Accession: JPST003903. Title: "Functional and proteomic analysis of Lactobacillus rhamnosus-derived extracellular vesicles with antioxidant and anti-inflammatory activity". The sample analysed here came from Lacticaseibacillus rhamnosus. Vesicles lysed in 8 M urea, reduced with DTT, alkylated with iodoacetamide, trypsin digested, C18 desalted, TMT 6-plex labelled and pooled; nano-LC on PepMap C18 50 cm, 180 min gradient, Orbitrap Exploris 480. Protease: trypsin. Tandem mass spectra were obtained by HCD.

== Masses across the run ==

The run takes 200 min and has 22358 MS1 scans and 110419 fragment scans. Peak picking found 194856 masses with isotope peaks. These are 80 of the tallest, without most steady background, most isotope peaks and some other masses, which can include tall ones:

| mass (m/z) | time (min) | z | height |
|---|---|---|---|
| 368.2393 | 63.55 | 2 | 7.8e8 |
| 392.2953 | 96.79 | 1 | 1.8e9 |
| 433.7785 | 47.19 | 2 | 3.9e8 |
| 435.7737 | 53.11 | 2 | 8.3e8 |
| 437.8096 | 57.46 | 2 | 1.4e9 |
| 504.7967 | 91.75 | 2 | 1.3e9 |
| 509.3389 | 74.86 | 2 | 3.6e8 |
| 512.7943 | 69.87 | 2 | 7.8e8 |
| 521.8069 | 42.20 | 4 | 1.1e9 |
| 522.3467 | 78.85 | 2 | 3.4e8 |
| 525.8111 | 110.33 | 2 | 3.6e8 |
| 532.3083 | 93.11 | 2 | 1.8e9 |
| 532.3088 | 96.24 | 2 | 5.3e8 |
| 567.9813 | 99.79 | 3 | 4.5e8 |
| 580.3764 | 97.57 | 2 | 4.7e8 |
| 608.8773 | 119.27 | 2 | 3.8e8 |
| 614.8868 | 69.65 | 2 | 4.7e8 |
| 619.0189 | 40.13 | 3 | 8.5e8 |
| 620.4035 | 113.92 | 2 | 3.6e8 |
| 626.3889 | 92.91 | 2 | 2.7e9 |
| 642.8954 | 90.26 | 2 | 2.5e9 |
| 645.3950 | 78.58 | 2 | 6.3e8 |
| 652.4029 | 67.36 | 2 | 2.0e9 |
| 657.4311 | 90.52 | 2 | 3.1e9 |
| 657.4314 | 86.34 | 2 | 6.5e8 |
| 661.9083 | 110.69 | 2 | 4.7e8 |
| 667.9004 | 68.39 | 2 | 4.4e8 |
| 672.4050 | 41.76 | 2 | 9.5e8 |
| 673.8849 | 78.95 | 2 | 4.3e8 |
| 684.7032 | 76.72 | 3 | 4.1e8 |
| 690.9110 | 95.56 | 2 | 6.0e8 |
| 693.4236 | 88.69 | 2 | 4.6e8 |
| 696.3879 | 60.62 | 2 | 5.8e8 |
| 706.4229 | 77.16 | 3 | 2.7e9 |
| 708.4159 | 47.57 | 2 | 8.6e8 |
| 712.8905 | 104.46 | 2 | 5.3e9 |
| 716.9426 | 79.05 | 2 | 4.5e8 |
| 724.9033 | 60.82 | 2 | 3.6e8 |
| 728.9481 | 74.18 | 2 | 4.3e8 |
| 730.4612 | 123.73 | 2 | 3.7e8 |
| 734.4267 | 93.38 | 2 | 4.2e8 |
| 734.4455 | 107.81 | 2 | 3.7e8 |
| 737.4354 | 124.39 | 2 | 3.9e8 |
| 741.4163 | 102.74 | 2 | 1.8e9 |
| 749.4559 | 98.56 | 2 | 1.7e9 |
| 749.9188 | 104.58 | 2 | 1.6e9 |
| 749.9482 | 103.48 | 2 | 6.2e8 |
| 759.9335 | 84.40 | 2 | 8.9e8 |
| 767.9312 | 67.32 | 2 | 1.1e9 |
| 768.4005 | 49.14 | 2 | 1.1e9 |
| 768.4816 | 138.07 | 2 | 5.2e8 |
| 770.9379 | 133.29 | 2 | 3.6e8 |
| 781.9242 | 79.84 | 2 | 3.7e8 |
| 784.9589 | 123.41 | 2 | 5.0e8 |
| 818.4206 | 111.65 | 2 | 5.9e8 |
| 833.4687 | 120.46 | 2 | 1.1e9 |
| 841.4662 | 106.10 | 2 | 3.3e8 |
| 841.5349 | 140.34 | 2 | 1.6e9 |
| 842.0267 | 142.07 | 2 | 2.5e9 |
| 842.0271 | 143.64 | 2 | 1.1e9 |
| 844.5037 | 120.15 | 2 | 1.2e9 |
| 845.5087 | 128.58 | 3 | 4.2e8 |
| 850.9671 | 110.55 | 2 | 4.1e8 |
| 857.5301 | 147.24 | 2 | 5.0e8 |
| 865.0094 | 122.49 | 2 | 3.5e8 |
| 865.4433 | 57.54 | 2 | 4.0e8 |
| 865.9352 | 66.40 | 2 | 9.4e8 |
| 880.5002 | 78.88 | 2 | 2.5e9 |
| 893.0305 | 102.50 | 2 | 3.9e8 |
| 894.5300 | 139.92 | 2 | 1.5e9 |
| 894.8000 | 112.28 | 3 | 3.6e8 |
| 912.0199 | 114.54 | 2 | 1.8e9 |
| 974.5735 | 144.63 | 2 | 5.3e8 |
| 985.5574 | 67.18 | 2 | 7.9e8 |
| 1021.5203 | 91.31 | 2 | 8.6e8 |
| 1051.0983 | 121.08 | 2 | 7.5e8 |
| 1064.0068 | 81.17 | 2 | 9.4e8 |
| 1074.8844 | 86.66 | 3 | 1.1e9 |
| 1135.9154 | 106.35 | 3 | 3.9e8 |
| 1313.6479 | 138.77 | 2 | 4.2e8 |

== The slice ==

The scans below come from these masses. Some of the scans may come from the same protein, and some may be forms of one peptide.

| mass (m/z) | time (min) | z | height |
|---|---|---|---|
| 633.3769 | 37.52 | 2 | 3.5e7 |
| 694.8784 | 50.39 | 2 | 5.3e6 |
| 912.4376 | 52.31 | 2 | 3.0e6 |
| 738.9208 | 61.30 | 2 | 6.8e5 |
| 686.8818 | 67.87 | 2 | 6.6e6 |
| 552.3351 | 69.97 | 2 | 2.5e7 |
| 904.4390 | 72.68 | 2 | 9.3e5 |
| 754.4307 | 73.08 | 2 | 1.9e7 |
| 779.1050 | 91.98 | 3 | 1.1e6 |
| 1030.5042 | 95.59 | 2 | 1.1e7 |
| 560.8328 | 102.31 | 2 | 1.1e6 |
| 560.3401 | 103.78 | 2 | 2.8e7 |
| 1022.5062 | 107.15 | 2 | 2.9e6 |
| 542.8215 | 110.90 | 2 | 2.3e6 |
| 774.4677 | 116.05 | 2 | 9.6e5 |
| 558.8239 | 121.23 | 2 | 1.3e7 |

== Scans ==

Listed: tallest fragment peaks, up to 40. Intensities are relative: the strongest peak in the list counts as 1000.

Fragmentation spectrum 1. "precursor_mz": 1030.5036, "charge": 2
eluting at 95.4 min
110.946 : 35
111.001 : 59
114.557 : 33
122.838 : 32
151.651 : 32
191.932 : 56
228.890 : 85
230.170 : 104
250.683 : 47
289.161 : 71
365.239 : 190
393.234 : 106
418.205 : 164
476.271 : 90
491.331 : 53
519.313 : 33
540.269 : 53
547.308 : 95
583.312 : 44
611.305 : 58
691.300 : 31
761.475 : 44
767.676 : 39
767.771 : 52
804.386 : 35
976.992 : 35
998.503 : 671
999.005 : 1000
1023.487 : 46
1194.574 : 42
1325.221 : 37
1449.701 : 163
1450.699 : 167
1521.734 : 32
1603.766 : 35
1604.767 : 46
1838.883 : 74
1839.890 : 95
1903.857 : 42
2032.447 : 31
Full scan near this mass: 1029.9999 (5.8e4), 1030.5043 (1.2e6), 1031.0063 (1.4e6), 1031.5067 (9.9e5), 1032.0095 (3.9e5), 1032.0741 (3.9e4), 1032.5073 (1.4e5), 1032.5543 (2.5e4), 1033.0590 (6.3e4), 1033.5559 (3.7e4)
Possible identities:
- (+229.16)-YM(+15.99)APGTGGYILGTDEGGR - 0.90
Peak identities: 230.17 -> cleaved tag | 289.16 -> y3 | 365.24 -> a1 | 393.23 -> b1 | 418.21 -> y4 | 476.27 -> b2-CH4SO | 540.27 -> b2 | 547.31 -> b3-CH4SO | 583.31 -> a3 | 611.31 -> b3 | 691.30 -> y7 | 804.39 -> y8 | 998.50 -> prec-CH4SO²⁺ | 999.01 -> prec-CH4SO²⁺ 13C | 1194.57 -> y12 | 1449.70 -> y15 | 1450.70 -> y15 13C | 1603.77 -> y17-CH4SO | 1604.77 -> y17-CH4SO 13C

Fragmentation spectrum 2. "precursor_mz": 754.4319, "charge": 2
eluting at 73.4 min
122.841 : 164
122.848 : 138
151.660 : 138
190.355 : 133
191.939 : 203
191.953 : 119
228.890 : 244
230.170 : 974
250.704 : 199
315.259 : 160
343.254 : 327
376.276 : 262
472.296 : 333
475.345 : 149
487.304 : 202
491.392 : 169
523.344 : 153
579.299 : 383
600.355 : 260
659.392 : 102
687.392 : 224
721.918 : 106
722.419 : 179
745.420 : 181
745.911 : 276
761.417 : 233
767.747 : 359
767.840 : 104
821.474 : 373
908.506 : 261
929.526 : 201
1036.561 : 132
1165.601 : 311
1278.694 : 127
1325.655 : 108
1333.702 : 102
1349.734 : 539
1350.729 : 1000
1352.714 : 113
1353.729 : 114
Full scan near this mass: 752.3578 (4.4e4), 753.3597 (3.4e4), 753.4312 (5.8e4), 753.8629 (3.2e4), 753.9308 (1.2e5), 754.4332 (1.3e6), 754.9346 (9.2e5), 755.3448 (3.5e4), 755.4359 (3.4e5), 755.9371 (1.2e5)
Possible identities:
- (+229.16)-IEQSPSNFK(+229.16) - 0.99
Peak identities: 230.17 -> cleaved tag | 315.26 -> a1 | 343.25 -> b1 | 376.28 -> y1 | 472.30 -> b2 | 523.34 -> y2 | 600.36 -> b3 | 659.39 -> a4 | 687.39 -> b4 | 745.42 -> prec-H2O²⁺ | 745.91 -> prec-NH3²⁺ | 821.47 -> y5 | 908.51 -> y6 | 1036.56 -> y7 | 1165.60 -> y8

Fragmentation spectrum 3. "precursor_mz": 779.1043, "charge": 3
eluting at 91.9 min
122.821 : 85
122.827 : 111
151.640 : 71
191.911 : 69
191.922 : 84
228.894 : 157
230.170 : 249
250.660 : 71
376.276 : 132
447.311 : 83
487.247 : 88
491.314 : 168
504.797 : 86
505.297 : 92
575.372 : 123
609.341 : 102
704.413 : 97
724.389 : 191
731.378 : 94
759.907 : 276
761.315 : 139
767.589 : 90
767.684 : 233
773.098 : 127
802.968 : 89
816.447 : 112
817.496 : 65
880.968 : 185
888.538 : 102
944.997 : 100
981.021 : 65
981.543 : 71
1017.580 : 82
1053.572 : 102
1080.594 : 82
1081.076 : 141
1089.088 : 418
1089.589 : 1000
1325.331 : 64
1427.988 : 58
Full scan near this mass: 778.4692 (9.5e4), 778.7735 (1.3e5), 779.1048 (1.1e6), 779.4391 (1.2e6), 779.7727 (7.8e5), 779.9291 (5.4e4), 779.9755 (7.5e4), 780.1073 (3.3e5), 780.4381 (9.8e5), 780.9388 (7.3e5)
Possible identities:
- (+229.16)-GSEVEK(+229.16)ETEALEQAK(+229.16) - 0.99
Peak identities: 230.17 -> cleaved tag | 376.28 -> y1 | 447.31 -> y2 | 575.37 -> y3 | 609.34 -> b7²⁺ | 704.41 -> y4 | 724.39 -> b9²⁺ | 731.38 -> b5 | 759.91 -> b10²⁺ | 773.10 -> prec-H2O³⁺ | 802.97 -> y10²⁺ | 816.45 -> b11²⁺ | 817.50 -> y5 | 880.97 -> b12²⁺ | 888.54 -> y6 | 945.00 -> b13²⁺ | 981.54 -> y13²⁺ | 1017.58 -> y7

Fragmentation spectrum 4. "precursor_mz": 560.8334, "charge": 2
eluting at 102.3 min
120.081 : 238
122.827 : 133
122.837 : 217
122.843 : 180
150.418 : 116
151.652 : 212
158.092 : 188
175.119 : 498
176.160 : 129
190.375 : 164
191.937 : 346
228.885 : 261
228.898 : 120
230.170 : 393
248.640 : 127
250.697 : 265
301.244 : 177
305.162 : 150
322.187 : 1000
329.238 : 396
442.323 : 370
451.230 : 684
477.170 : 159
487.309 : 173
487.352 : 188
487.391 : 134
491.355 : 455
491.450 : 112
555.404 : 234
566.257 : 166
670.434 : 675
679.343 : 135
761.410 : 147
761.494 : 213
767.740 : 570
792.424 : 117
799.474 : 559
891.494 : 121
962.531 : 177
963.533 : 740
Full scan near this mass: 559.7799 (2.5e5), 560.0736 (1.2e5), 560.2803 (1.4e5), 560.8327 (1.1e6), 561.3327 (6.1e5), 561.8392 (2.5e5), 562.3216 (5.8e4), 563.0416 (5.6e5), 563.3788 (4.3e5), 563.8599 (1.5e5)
Possible identities:
- (+229.16)-VILN(+0.98)EFR - 0.99
Peak identities: 120.08 -> imm F | 158.09 -> y1-NH3 | 175.12 -> y1 | 230.17 -> cleaved tag | 301.24 -> a1 | 305.16 -> y2-NH3 | 322.19 -> y2 | 329.24 -> b1 | 442.32 -> b2 | 451.23 -> y3 | 555.40 -> b3 | 566.26 -> y4 | 670.43 -> b4 | 679.34 -> y5 | 792.42 -> y6 | 799.47 -> b5

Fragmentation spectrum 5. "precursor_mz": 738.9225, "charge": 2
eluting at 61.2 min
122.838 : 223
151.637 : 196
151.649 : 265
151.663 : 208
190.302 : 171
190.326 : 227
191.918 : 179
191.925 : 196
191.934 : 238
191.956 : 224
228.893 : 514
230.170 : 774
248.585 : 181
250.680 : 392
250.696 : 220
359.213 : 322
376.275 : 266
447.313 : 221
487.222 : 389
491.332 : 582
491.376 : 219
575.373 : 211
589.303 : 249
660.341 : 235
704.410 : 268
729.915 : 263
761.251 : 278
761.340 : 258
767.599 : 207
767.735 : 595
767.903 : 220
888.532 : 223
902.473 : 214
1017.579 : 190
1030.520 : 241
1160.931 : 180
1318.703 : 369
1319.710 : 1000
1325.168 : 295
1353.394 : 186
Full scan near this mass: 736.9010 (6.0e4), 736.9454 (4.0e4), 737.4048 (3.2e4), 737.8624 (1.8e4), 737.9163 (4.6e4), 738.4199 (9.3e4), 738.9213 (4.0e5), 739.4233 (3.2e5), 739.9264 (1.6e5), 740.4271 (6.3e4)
Against scan 3, this peptide measures about 858.46 Da lighter. Recurring here: that scan's y1, y2, y3, y4, y6 and y7.
Possible identities:
- (+229.16)-ETEALEQAK(+229.16) - 0.99
Peak identities: 230.17 -> cleaved tag | 359.21 -> b1 | 376.28 -> y1 | 447.31 -> y2 | 575.37 -> y3 | 589.30 -> b3 | 660.34 -> b4 | 704.41 -> y4 | 729.92 -> prec-H2O²⁺ | 888.53 -> y6 | 902.47 -> b6 | 1017.58 -> y7 | 1030.52 -> b7

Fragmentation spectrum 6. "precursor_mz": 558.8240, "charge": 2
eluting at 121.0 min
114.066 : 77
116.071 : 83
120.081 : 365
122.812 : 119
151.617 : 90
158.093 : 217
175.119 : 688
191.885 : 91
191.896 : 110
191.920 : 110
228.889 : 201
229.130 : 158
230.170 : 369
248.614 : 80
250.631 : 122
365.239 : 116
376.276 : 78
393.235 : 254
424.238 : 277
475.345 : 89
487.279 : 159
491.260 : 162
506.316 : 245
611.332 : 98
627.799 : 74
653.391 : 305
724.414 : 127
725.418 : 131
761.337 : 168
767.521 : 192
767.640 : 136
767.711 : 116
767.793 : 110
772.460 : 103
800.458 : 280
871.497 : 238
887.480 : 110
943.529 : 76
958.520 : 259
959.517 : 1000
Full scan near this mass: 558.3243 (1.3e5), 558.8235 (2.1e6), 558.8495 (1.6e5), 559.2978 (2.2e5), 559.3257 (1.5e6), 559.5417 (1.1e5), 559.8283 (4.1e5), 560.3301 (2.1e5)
Possible identities:
- (+229.16)-YLFFAAR - 0.99
Peak identities: 120.08 -> imm F | 158.09 -> y1-NH3 | 175.12 -> y1 | 229.13 -> y2-NH3 | 230.17 -> cleaved tag | 365.24 -> a1 | 393.24 -> b1 | 506.32 -> b2 | 611.33 -> y5 | 653.39 -> b3 | 724.41 -> y6 | 772.46 -> a4 | 800.46 -> b4 | 871.50 -> b5

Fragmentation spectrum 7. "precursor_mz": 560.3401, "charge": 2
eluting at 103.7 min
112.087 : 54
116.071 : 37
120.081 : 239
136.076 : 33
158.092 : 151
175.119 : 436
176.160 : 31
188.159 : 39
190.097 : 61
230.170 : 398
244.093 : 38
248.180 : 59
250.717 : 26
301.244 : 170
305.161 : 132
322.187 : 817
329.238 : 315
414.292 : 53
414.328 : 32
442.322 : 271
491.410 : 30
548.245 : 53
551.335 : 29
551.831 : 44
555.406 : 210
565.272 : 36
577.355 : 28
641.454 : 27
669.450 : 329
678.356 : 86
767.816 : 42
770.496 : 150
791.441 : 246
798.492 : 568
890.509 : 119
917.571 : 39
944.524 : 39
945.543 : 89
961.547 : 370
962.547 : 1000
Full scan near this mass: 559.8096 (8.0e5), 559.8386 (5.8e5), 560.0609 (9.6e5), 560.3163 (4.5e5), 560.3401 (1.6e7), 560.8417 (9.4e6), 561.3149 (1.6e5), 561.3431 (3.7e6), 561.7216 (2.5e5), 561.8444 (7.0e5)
Compared with scan 4, the neutral mass is about 0.99 Da lighter. The peaks in common include that scan's b1, b2, b3, y1 and y2. Moved by the same mass: scan 4's b4 to 669.45, b5 to 798.49, y4 to 565.27, y5 to 678.36, y6 to 791.44.
Possible identities:
- (+229.16)-VILNEFR - 0.99
Peak identities: 112.09 -> imm R-NH3 | 120.08 -> imm F | 158.09 -> y1-NH3 | 175.12 -> y1 | 230.17 -> cleaved tag | 244.09 -> int NE | 301.24 -> a1 | 305.16 -> y2-NH3 | 322.19 -> y2 | 329.24 -> b1 | 414.33 -> a2 | 442.32 -> b2 | 548.25 -> y4-NH3 | 551.34 -> prec-H2O²⁺ | 551.83 -> prec-NH3²⁺ | 555.41 -> b3 | 565.27 -> y4 | 641.45 -> a4 | 669.45 -> b4 | 678.36 -> y5 | 770.50 -> a5 | 791.44 -> y6 | 798.49 -> b5

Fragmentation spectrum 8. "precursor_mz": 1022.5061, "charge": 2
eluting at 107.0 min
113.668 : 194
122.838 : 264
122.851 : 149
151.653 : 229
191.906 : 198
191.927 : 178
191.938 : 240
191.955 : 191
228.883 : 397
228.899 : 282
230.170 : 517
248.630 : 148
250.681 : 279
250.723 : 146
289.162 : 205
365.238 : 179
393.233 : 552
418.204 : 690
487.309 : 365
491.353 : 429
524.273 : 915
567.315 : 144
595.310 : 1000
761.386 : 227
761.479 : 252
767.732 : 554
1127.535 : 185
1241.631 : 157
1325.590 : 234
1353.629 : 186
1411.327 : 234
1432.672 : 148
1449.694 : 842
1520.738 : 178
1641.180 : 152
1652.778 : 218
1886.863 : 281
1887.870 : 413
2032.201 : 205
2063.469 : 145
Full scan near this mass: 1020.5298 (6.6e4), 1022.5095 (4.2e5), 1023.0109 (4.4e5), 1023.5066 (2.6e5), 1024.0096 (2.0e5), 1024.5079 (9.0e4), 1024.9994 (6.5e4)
Against scan 1, this peptide measures about 15.99 Da lighter. The peaks in common include scan 1's b1, y3, y4 and y15. Moved by the same mass: that scan's b2 to 524.27, b3 to 595.31.
Possible identities:
- (+229.16)-YMAPGTGGYILGTDEGGR - 0.90
Peak identities: 230.17 -> cleaved tag | 289.16 -> y3 | 365.24 -> a1 | 393.23 -> b1 | 418.20 -> y4 | 524.27 -> b2 | 567.32 -> a3 | 595.31 -> b3 | 1127.54 -> b9 | 1432.67 -> y15-NH3 | 1449.69 -> y15 | 1520.74 -> y16

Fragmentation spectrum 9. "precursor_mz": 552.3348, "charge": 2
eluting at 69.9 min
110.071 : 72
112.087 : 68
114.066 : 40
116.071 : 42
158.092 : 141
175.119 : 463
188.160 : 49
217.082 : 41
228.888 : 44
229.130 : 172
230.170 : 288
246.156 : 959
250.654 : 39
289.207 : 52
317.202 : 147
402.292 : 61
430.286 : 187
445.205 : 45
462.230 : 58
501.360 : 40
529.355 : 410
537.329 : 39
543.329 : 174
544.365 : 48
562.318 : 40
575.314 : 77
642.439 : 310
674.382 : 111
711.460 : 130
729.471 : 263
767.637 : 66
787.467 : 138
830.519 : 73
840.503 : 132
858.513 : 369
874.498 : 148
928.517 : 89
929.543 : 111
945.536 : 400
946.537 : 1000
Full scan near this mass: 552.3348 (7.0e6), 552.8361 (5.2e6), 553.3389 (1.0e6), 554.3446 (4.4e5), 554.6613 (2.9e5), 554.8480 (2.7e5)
Possible identities:
- (+229.16)-SLVLSEAR - 0.99
Peak identities: 112.09 -> imm R-NH3 | 158.09 -> y1-NH3 | 175.12 -> y1 | 217.08 -> int SE | 229.13 -> y2-NH3 | 230.17 -> cleaved tag | 246.16 -> y2 | 289.21 -> a1 | 317.20 -> b1 | 402.29 -> a2 | 430.29 -> b2 | 445.21 -> y4-NH3 | 462.23 -> y4 | 501.36 -> a3 | 529.36 -> b3 | 543.33 -> prec-H2O²⁺ | 575.31 -> y5 | 642.44 -> b4 | 674.38 -> y6 | 711.46 -> b5-H2O | 729.47 -> b5 | 787.47 -> y7 | 830.52 -> a6 | 840.50 -> b6-H2O | 858.51 -> b6 | 929.54 -> b7

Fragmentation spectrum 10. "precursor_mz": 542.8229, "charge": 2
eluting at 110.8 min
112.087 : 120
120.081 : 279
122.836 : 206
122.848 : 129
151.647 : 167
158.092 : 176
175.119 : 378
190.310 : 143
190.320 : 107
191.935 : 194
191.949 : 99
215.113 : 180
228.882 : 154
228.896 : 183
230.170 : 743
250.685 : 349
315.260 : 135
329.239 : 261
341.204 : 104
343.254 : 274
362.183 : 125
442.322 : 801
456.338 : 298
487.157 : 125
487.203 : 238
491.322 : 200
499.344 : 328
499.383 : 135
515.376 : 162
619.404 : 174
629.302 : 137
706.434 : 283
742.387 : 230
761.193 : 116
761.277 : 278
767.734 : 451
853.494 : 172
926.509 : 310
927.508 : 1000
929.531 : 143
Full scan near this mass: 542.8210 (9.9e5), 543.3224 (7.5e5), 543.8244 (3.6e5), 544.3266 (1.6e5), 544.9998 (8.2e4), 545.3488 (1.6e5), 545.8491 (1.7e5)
Possible identities:
- (+229.16)-LLYSFGR - 0.99
Peak identities: 112.09 -> imm R-NH3 | 120.08 -> imm F | 158.09 -> y1-NH3 | 175.12 -> y1 | 215.11 -> y2-NH3 | 230.17 -> cleaved tag | 315.26 -> a1 | 343.25 -> b1 | 362.18 -> y3-NH3 | 456.34 -> b2 | 619.40 -> b3 | 629.30 -> y5 | 706.43 -> b4 | 742.39 -> y6 | 853.49 -> b5

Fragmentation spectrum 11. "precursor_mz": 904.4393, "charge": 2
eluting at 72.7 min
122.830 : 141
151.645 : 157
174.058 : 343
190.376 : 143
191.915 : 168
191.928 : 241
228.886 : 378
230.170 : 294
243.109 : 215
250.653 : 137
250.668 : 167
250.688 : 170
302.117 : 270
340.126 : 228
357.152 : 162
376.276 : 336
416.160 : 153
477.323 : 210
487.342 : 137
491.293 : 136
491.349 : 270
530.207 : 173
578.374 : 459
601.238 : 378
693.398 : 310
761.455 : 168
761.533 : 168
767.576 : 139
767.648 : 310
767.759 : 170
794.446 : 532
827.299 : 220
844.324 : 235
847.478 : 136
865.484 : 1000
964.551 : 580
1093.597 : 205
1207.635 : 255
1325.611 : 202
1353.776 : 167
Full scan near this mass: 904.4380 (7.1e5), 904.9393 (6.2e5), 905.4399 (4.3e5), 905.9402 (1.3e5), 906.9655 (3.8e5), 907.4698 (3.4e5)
Possible identities:
- (+42.01)-MQNNANEVATDTTK(+229.16) - 0.99
Peak identities: 174.06 -> b1 | 230.17 -> cleaved tag | 243.11 -> int QN | 302.12 -> b2 | 357.15 -> int QNN | 376.28 -> y1 | 416.16 -> b3 | 477.32 -> y2 | 530.21 -> b4 | 578.37 -> y3 | 601.24 -> b5 | 693.40 -> y4 | 794.45 -> y5 | 827.30 -> b7-NH3 | 844.32 -> b7 | 847.48 -> y6-H2O | 865.48 -> y6 | 964.55 -> y7 | 1093.60 -> y8 | 1207.64 -> y9

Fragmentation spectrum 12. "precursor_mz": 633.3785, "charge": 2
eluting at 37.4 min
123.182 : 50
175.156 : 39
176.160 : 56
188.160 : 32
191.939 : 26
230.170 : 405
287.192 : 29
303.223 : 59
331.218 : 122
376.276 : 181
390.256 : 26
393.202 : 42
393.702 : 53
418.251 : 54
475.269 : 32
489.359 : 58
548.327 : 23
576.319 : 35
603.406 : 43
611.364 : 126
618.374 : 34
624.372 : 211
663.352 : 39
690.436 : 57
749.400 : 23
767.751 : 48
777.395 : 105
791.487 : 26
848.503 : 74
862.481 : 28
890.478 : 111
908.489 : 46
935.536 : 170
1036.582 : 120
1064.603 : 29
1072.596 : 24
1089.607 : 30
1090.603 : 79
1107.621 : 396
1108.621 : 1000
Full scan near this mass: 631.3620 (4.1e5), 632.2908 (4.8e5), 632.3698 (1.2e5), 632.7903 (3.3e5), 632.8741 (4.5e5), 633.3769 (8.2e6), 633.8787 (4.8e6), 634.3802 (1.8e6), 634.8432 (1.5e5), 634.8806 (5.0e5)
Possible identities:
- (+229.16)-TSGTSNLK(+229.16) - 0.99
Peak identities: 230.17 -> cleaved tag | 303.22 -> a1 | 331.22 -> b1 | 376.28 -> y1 | 390.26 -> a2 | 418.25 -> b2 | 475.27 -> b3 | 489.36 -> y2 | 548.33 -> a4 | 576.32 -> b4 | 603.41 -> y3 | 624.37 -> prec-H2O²⁺ | 663.35 -> b5 | 690.44 -> y4 | 749.40 -> a6 | 777.40 -> b6 | 791.49 -> y5 | 848.50 -> y6 | 862.48 -> a7 | 890.48 -> b7 | 935.54 -> y7

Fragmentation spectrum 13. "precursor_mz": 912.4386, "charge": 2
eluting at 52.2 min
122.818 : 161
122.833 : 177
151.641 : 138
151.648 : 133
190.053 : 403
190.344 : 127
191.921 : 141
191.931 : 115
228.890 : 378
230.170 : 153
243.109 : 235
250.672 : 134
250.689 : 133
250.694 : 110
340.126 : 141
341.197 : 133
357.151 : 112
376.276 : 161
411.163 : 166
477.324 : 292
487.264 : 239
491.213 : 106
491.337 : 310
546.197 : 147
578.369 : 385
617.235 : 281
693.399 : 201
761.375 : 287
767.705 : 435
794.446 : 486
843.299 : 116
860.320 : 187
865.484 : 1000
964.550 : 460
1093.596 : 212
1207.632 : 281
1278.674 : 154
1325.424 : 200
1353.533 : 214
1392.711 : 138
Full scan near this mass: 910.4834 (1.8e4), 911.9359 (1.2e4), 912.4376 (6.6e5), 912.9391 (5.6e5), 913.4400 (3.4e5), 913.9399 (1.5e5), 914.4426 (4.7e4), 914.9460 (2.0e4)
Compared with scan 11, the neutral mass is about 16.00 Da heavier. Recurring here: that scan's y2, y3, y4, y5, y6, y7, y8 and y9. Shifted by that mass: scan 11's b1 to 190.05, b4 to 546.20, b5 to 617.24, b7 to 860.32.
Possible identities:
- (+42.01)-M(+15.99)QNNANEVATDTTK(+229.16) - 0.99
Peak identities: 190.05 -> b1 | 230.17 -> cleaved tag | 243.11 -> int QN | 357.15 -> int QNN | 376.28 -> y1 | 477.32 -> y2 | 546.20 -> b4 | 578.37 -> y3 | 617.24 -> b5 | 693.40 -> y4 | 794.45 -> y5 | 843.30 -> b7-NH3 | 860.32 -> b7 | 865.48 -> y6 | 964.55 -> y7 | 1093.60 -> y8 | 1207.63 -> y9 | 1278.67 -> y10 | 1392.71 -> y11

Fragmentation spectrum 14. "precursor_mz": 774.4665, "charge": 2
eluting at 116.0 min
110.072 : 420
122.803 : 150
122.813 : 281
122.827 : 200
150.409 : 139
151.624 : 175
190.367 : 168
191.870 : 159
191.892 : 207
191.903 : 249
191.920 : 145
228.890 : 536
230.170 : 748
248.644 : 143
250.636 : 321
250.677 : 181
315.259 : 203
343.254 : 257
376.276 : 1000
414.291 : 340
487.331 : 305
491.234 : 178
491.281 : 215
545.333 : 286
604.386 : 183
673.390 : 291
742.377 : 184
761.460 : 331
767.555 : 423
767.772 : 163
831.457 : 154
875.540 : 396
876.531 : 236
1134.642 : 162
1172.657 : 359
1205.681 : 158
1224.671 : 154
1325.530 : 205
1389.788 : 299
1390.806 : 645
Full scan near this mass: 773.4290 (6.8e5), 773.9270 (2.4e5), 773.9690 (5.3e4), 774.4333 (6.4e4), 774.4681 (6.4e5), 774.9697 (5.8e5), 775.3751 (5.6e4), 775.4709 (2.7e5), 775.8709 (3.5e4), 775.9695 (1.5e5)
Possible identities:
- (+229.16)-LAMQTGILDK(+229.16) - 0.99
Peak identities: 230.17 -> cleaved tag | 315.26 -> a1 | 343.25 -> b1 | 376.28 -> y1 | 414.29 -> b2 | 545.33 -> b3 | 604.39 -> y3 | 673.39 -> b4 | 831.46 -> b6 | 875.54 -> y6 | 1134.64 -> y8 | 1172.66 -> b9 | 1205.68 -> y9

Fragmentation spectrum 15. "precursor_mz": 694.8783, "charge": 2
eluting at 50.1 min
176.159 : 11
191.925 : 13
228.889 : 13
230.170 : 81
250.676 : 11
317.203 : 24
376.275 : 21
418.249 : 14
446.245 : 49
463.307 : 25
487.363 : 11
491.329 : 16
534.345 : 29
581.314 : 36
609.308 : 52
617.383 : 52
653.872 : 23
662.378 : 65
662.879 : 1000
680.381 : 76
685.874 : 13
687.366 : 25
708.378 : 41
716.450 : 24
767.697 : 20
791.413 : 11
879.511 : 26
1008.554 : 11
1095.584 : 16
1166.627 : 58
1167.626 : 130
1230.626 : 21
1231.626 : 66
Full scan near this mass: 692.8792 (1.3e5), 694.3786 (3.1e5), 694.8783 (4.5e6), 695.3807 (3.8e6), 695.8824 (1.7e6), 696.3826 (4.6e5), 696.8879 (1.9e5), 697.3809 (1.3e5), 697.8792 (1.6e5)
Possible identities:
- (+229.16)-SEYVM(+15.99)ASK(+229.16) - 0.90
Peak identities: 230.17 -> cleaved tag | 317.20 -> b1 | 376.28 -> y1 | 418.25 -> a2 | 446.25 -> b2 | 463.31 -> y2 | 534.35 -> y3 | 581.31 -> a3 | 609.31 -> b3 | 617.38 -> y4-CH4SO | 662.88 -> prec-CH4SO²⁺ | 680.38 -> a4 | 685.87 -> prec-H2O²⁺ | 708.38 -> b4 | 716.45 -> y5-CH4SO | 791.41 -> b5-CH4SO | 879.51 -> y6-CH4SO | 1008.55 -> y7-CH4SO

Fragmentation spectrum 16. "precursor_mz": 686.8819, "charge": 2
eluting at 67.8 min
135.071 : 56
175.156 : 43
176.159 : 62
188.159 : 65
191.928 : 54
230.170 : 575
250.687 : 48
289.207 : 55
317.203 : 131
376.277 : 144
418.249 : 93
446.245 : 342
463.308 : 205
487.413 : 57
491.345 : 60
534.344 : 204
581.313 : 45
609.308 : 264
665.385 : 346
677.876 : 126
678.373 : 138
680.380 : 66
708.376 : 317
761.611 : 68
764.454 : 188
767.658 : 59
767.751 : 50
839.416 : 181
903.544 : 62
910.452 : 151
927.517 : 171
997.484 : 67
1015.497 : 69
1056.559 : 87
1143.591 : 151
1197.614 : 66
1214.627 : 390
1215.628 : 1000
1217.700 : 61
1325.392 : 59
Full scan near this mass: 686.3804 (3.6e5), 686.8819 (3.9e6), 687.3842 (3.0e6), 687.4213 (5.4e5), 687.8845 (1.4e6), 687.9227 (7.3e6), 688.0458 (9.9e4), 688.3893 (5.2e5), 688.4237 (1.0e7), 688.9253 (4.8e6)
Compared with scan 15, the neutral mass is about 15.99 Da lighter. Shared peaks include scan 15's b1, b2, b3, b4, y1, y2 and y3.
Possible identities:
- (+229.16)-SEYVMASK(+229.16) - 0.99
Peak identities: 230.17 -> cleaved tag | 289.21 -> a1 | 317.20 -> b1 | 376.28 -> y1 | 418.25 -> a2 | 446.25 -> b2 | 463.31 -> y2 | 534.34 -> y3 | 581.31 -> a3 | 609.31 -> b3 | 665.39 -> y4 | 677.88 -> prec-H2O²⁺ | 678.37 -> prec-NH3²⁺ | 680.38 -> a4 | 708.38 -> b4 | 764.45 -> y5 | 839.42 -> b5 | 910.45 -> b6 | 927.52 -> y6 | 997.48 -> b7 | 1056.56 -> y7

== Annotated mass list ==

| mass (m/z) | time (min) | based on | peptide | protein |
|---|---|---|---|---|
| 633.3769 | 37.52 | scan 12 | (+229.16)-TSGTSNLK(+229.16) | ABC transporter permease (A0A0J6WUH4) |
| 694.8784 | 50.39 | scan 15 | (+229.16)-SEYVM(+15.99)ASK(+229.16) | ABC transporter permease (A0A0J6WUH4) |
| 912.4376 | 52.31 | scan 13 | (+42.01)-M(+15.99)QNNANEVATDTTK(+229.16) | ABC transporter permease (A0A0J6WUH4) |
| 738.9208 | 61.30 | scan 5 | (+229.16)-ETEALEQAK(+229.16) | Amino acid permease (A0AAP8J016) |
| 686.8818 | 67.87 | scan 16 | (+229.16)-SEYVMASK(+229.16) | ABC transporter permease (A0A0J6WUH4) |
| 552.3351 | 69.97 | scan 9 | (+229.16)-SLVLSEAR | ABC transporter permease (A0A0J6WUH4) |
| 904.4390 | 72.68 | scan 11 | (+42.01)-MQNNANEVATDTTK(+229.16) | ABC transporter permease (A0A0J6WUH4) |
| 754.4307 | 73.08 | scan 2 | (+229.16)-IEQSPSNFK(+229.16) | ABC transporter permease (A0A0J6WUH4) |
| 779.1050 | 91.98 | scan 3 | (+229.16)-GSEVEK(+229.16)ETEALEQAK(+229.16) | Amino acid permease (A0AAP8J016) |
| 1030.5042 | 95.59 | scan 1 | (+229.16)-YM(+15.99)APGTGGYILGTDEGGR | ABC transporter permease (A0A0J6WUH4) |
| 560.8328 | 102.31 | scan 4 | (+229.16)-VILN(+0.98)EFR | ABC transporter permease (A0A0J6WUH4) |
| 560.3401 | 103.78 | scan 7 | (+229.16)-VILNEFR | ABC transporter permease (A0A0J6WUH4) |
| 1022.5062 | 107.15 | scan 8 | (+229.16)-YMAPGTGGYILGTDEGGR | ABC transporter permease (A0A0J6WUH4) |
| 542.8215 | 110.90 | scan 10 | (+229.16)-LLYSFGR | Amino acid permease (A0AAP8J016) |
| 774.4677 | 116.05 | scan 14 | (+229.16)-LAMQTGILDK(+229.16) | PTS system mannose/fructose/sorbose family transporter subunit IID (A0A7Y7UL72) |
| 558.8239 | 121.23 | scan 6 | (+229.16)-YLFFAAR | ABC transporter permease (A0A0J6WUH4) |

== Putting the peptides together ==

- Scans 1, 2, 4, 6, 7, 8, 9, 11, 12, 13, 15 and 16: 8 peptides of ABC transporter permease (BWR10_07805, A0A0J6WUH4). These scans cover residues 1-30, 70-87, 92-98 and 182-205 of its 303 residues.
- Scans 3, 5 and 10: 3 peptides of Amino acid permease (CYJ91_09280, A0AAP8J016). These scans cover residues 340-346 and 478-492 of its 495 residues.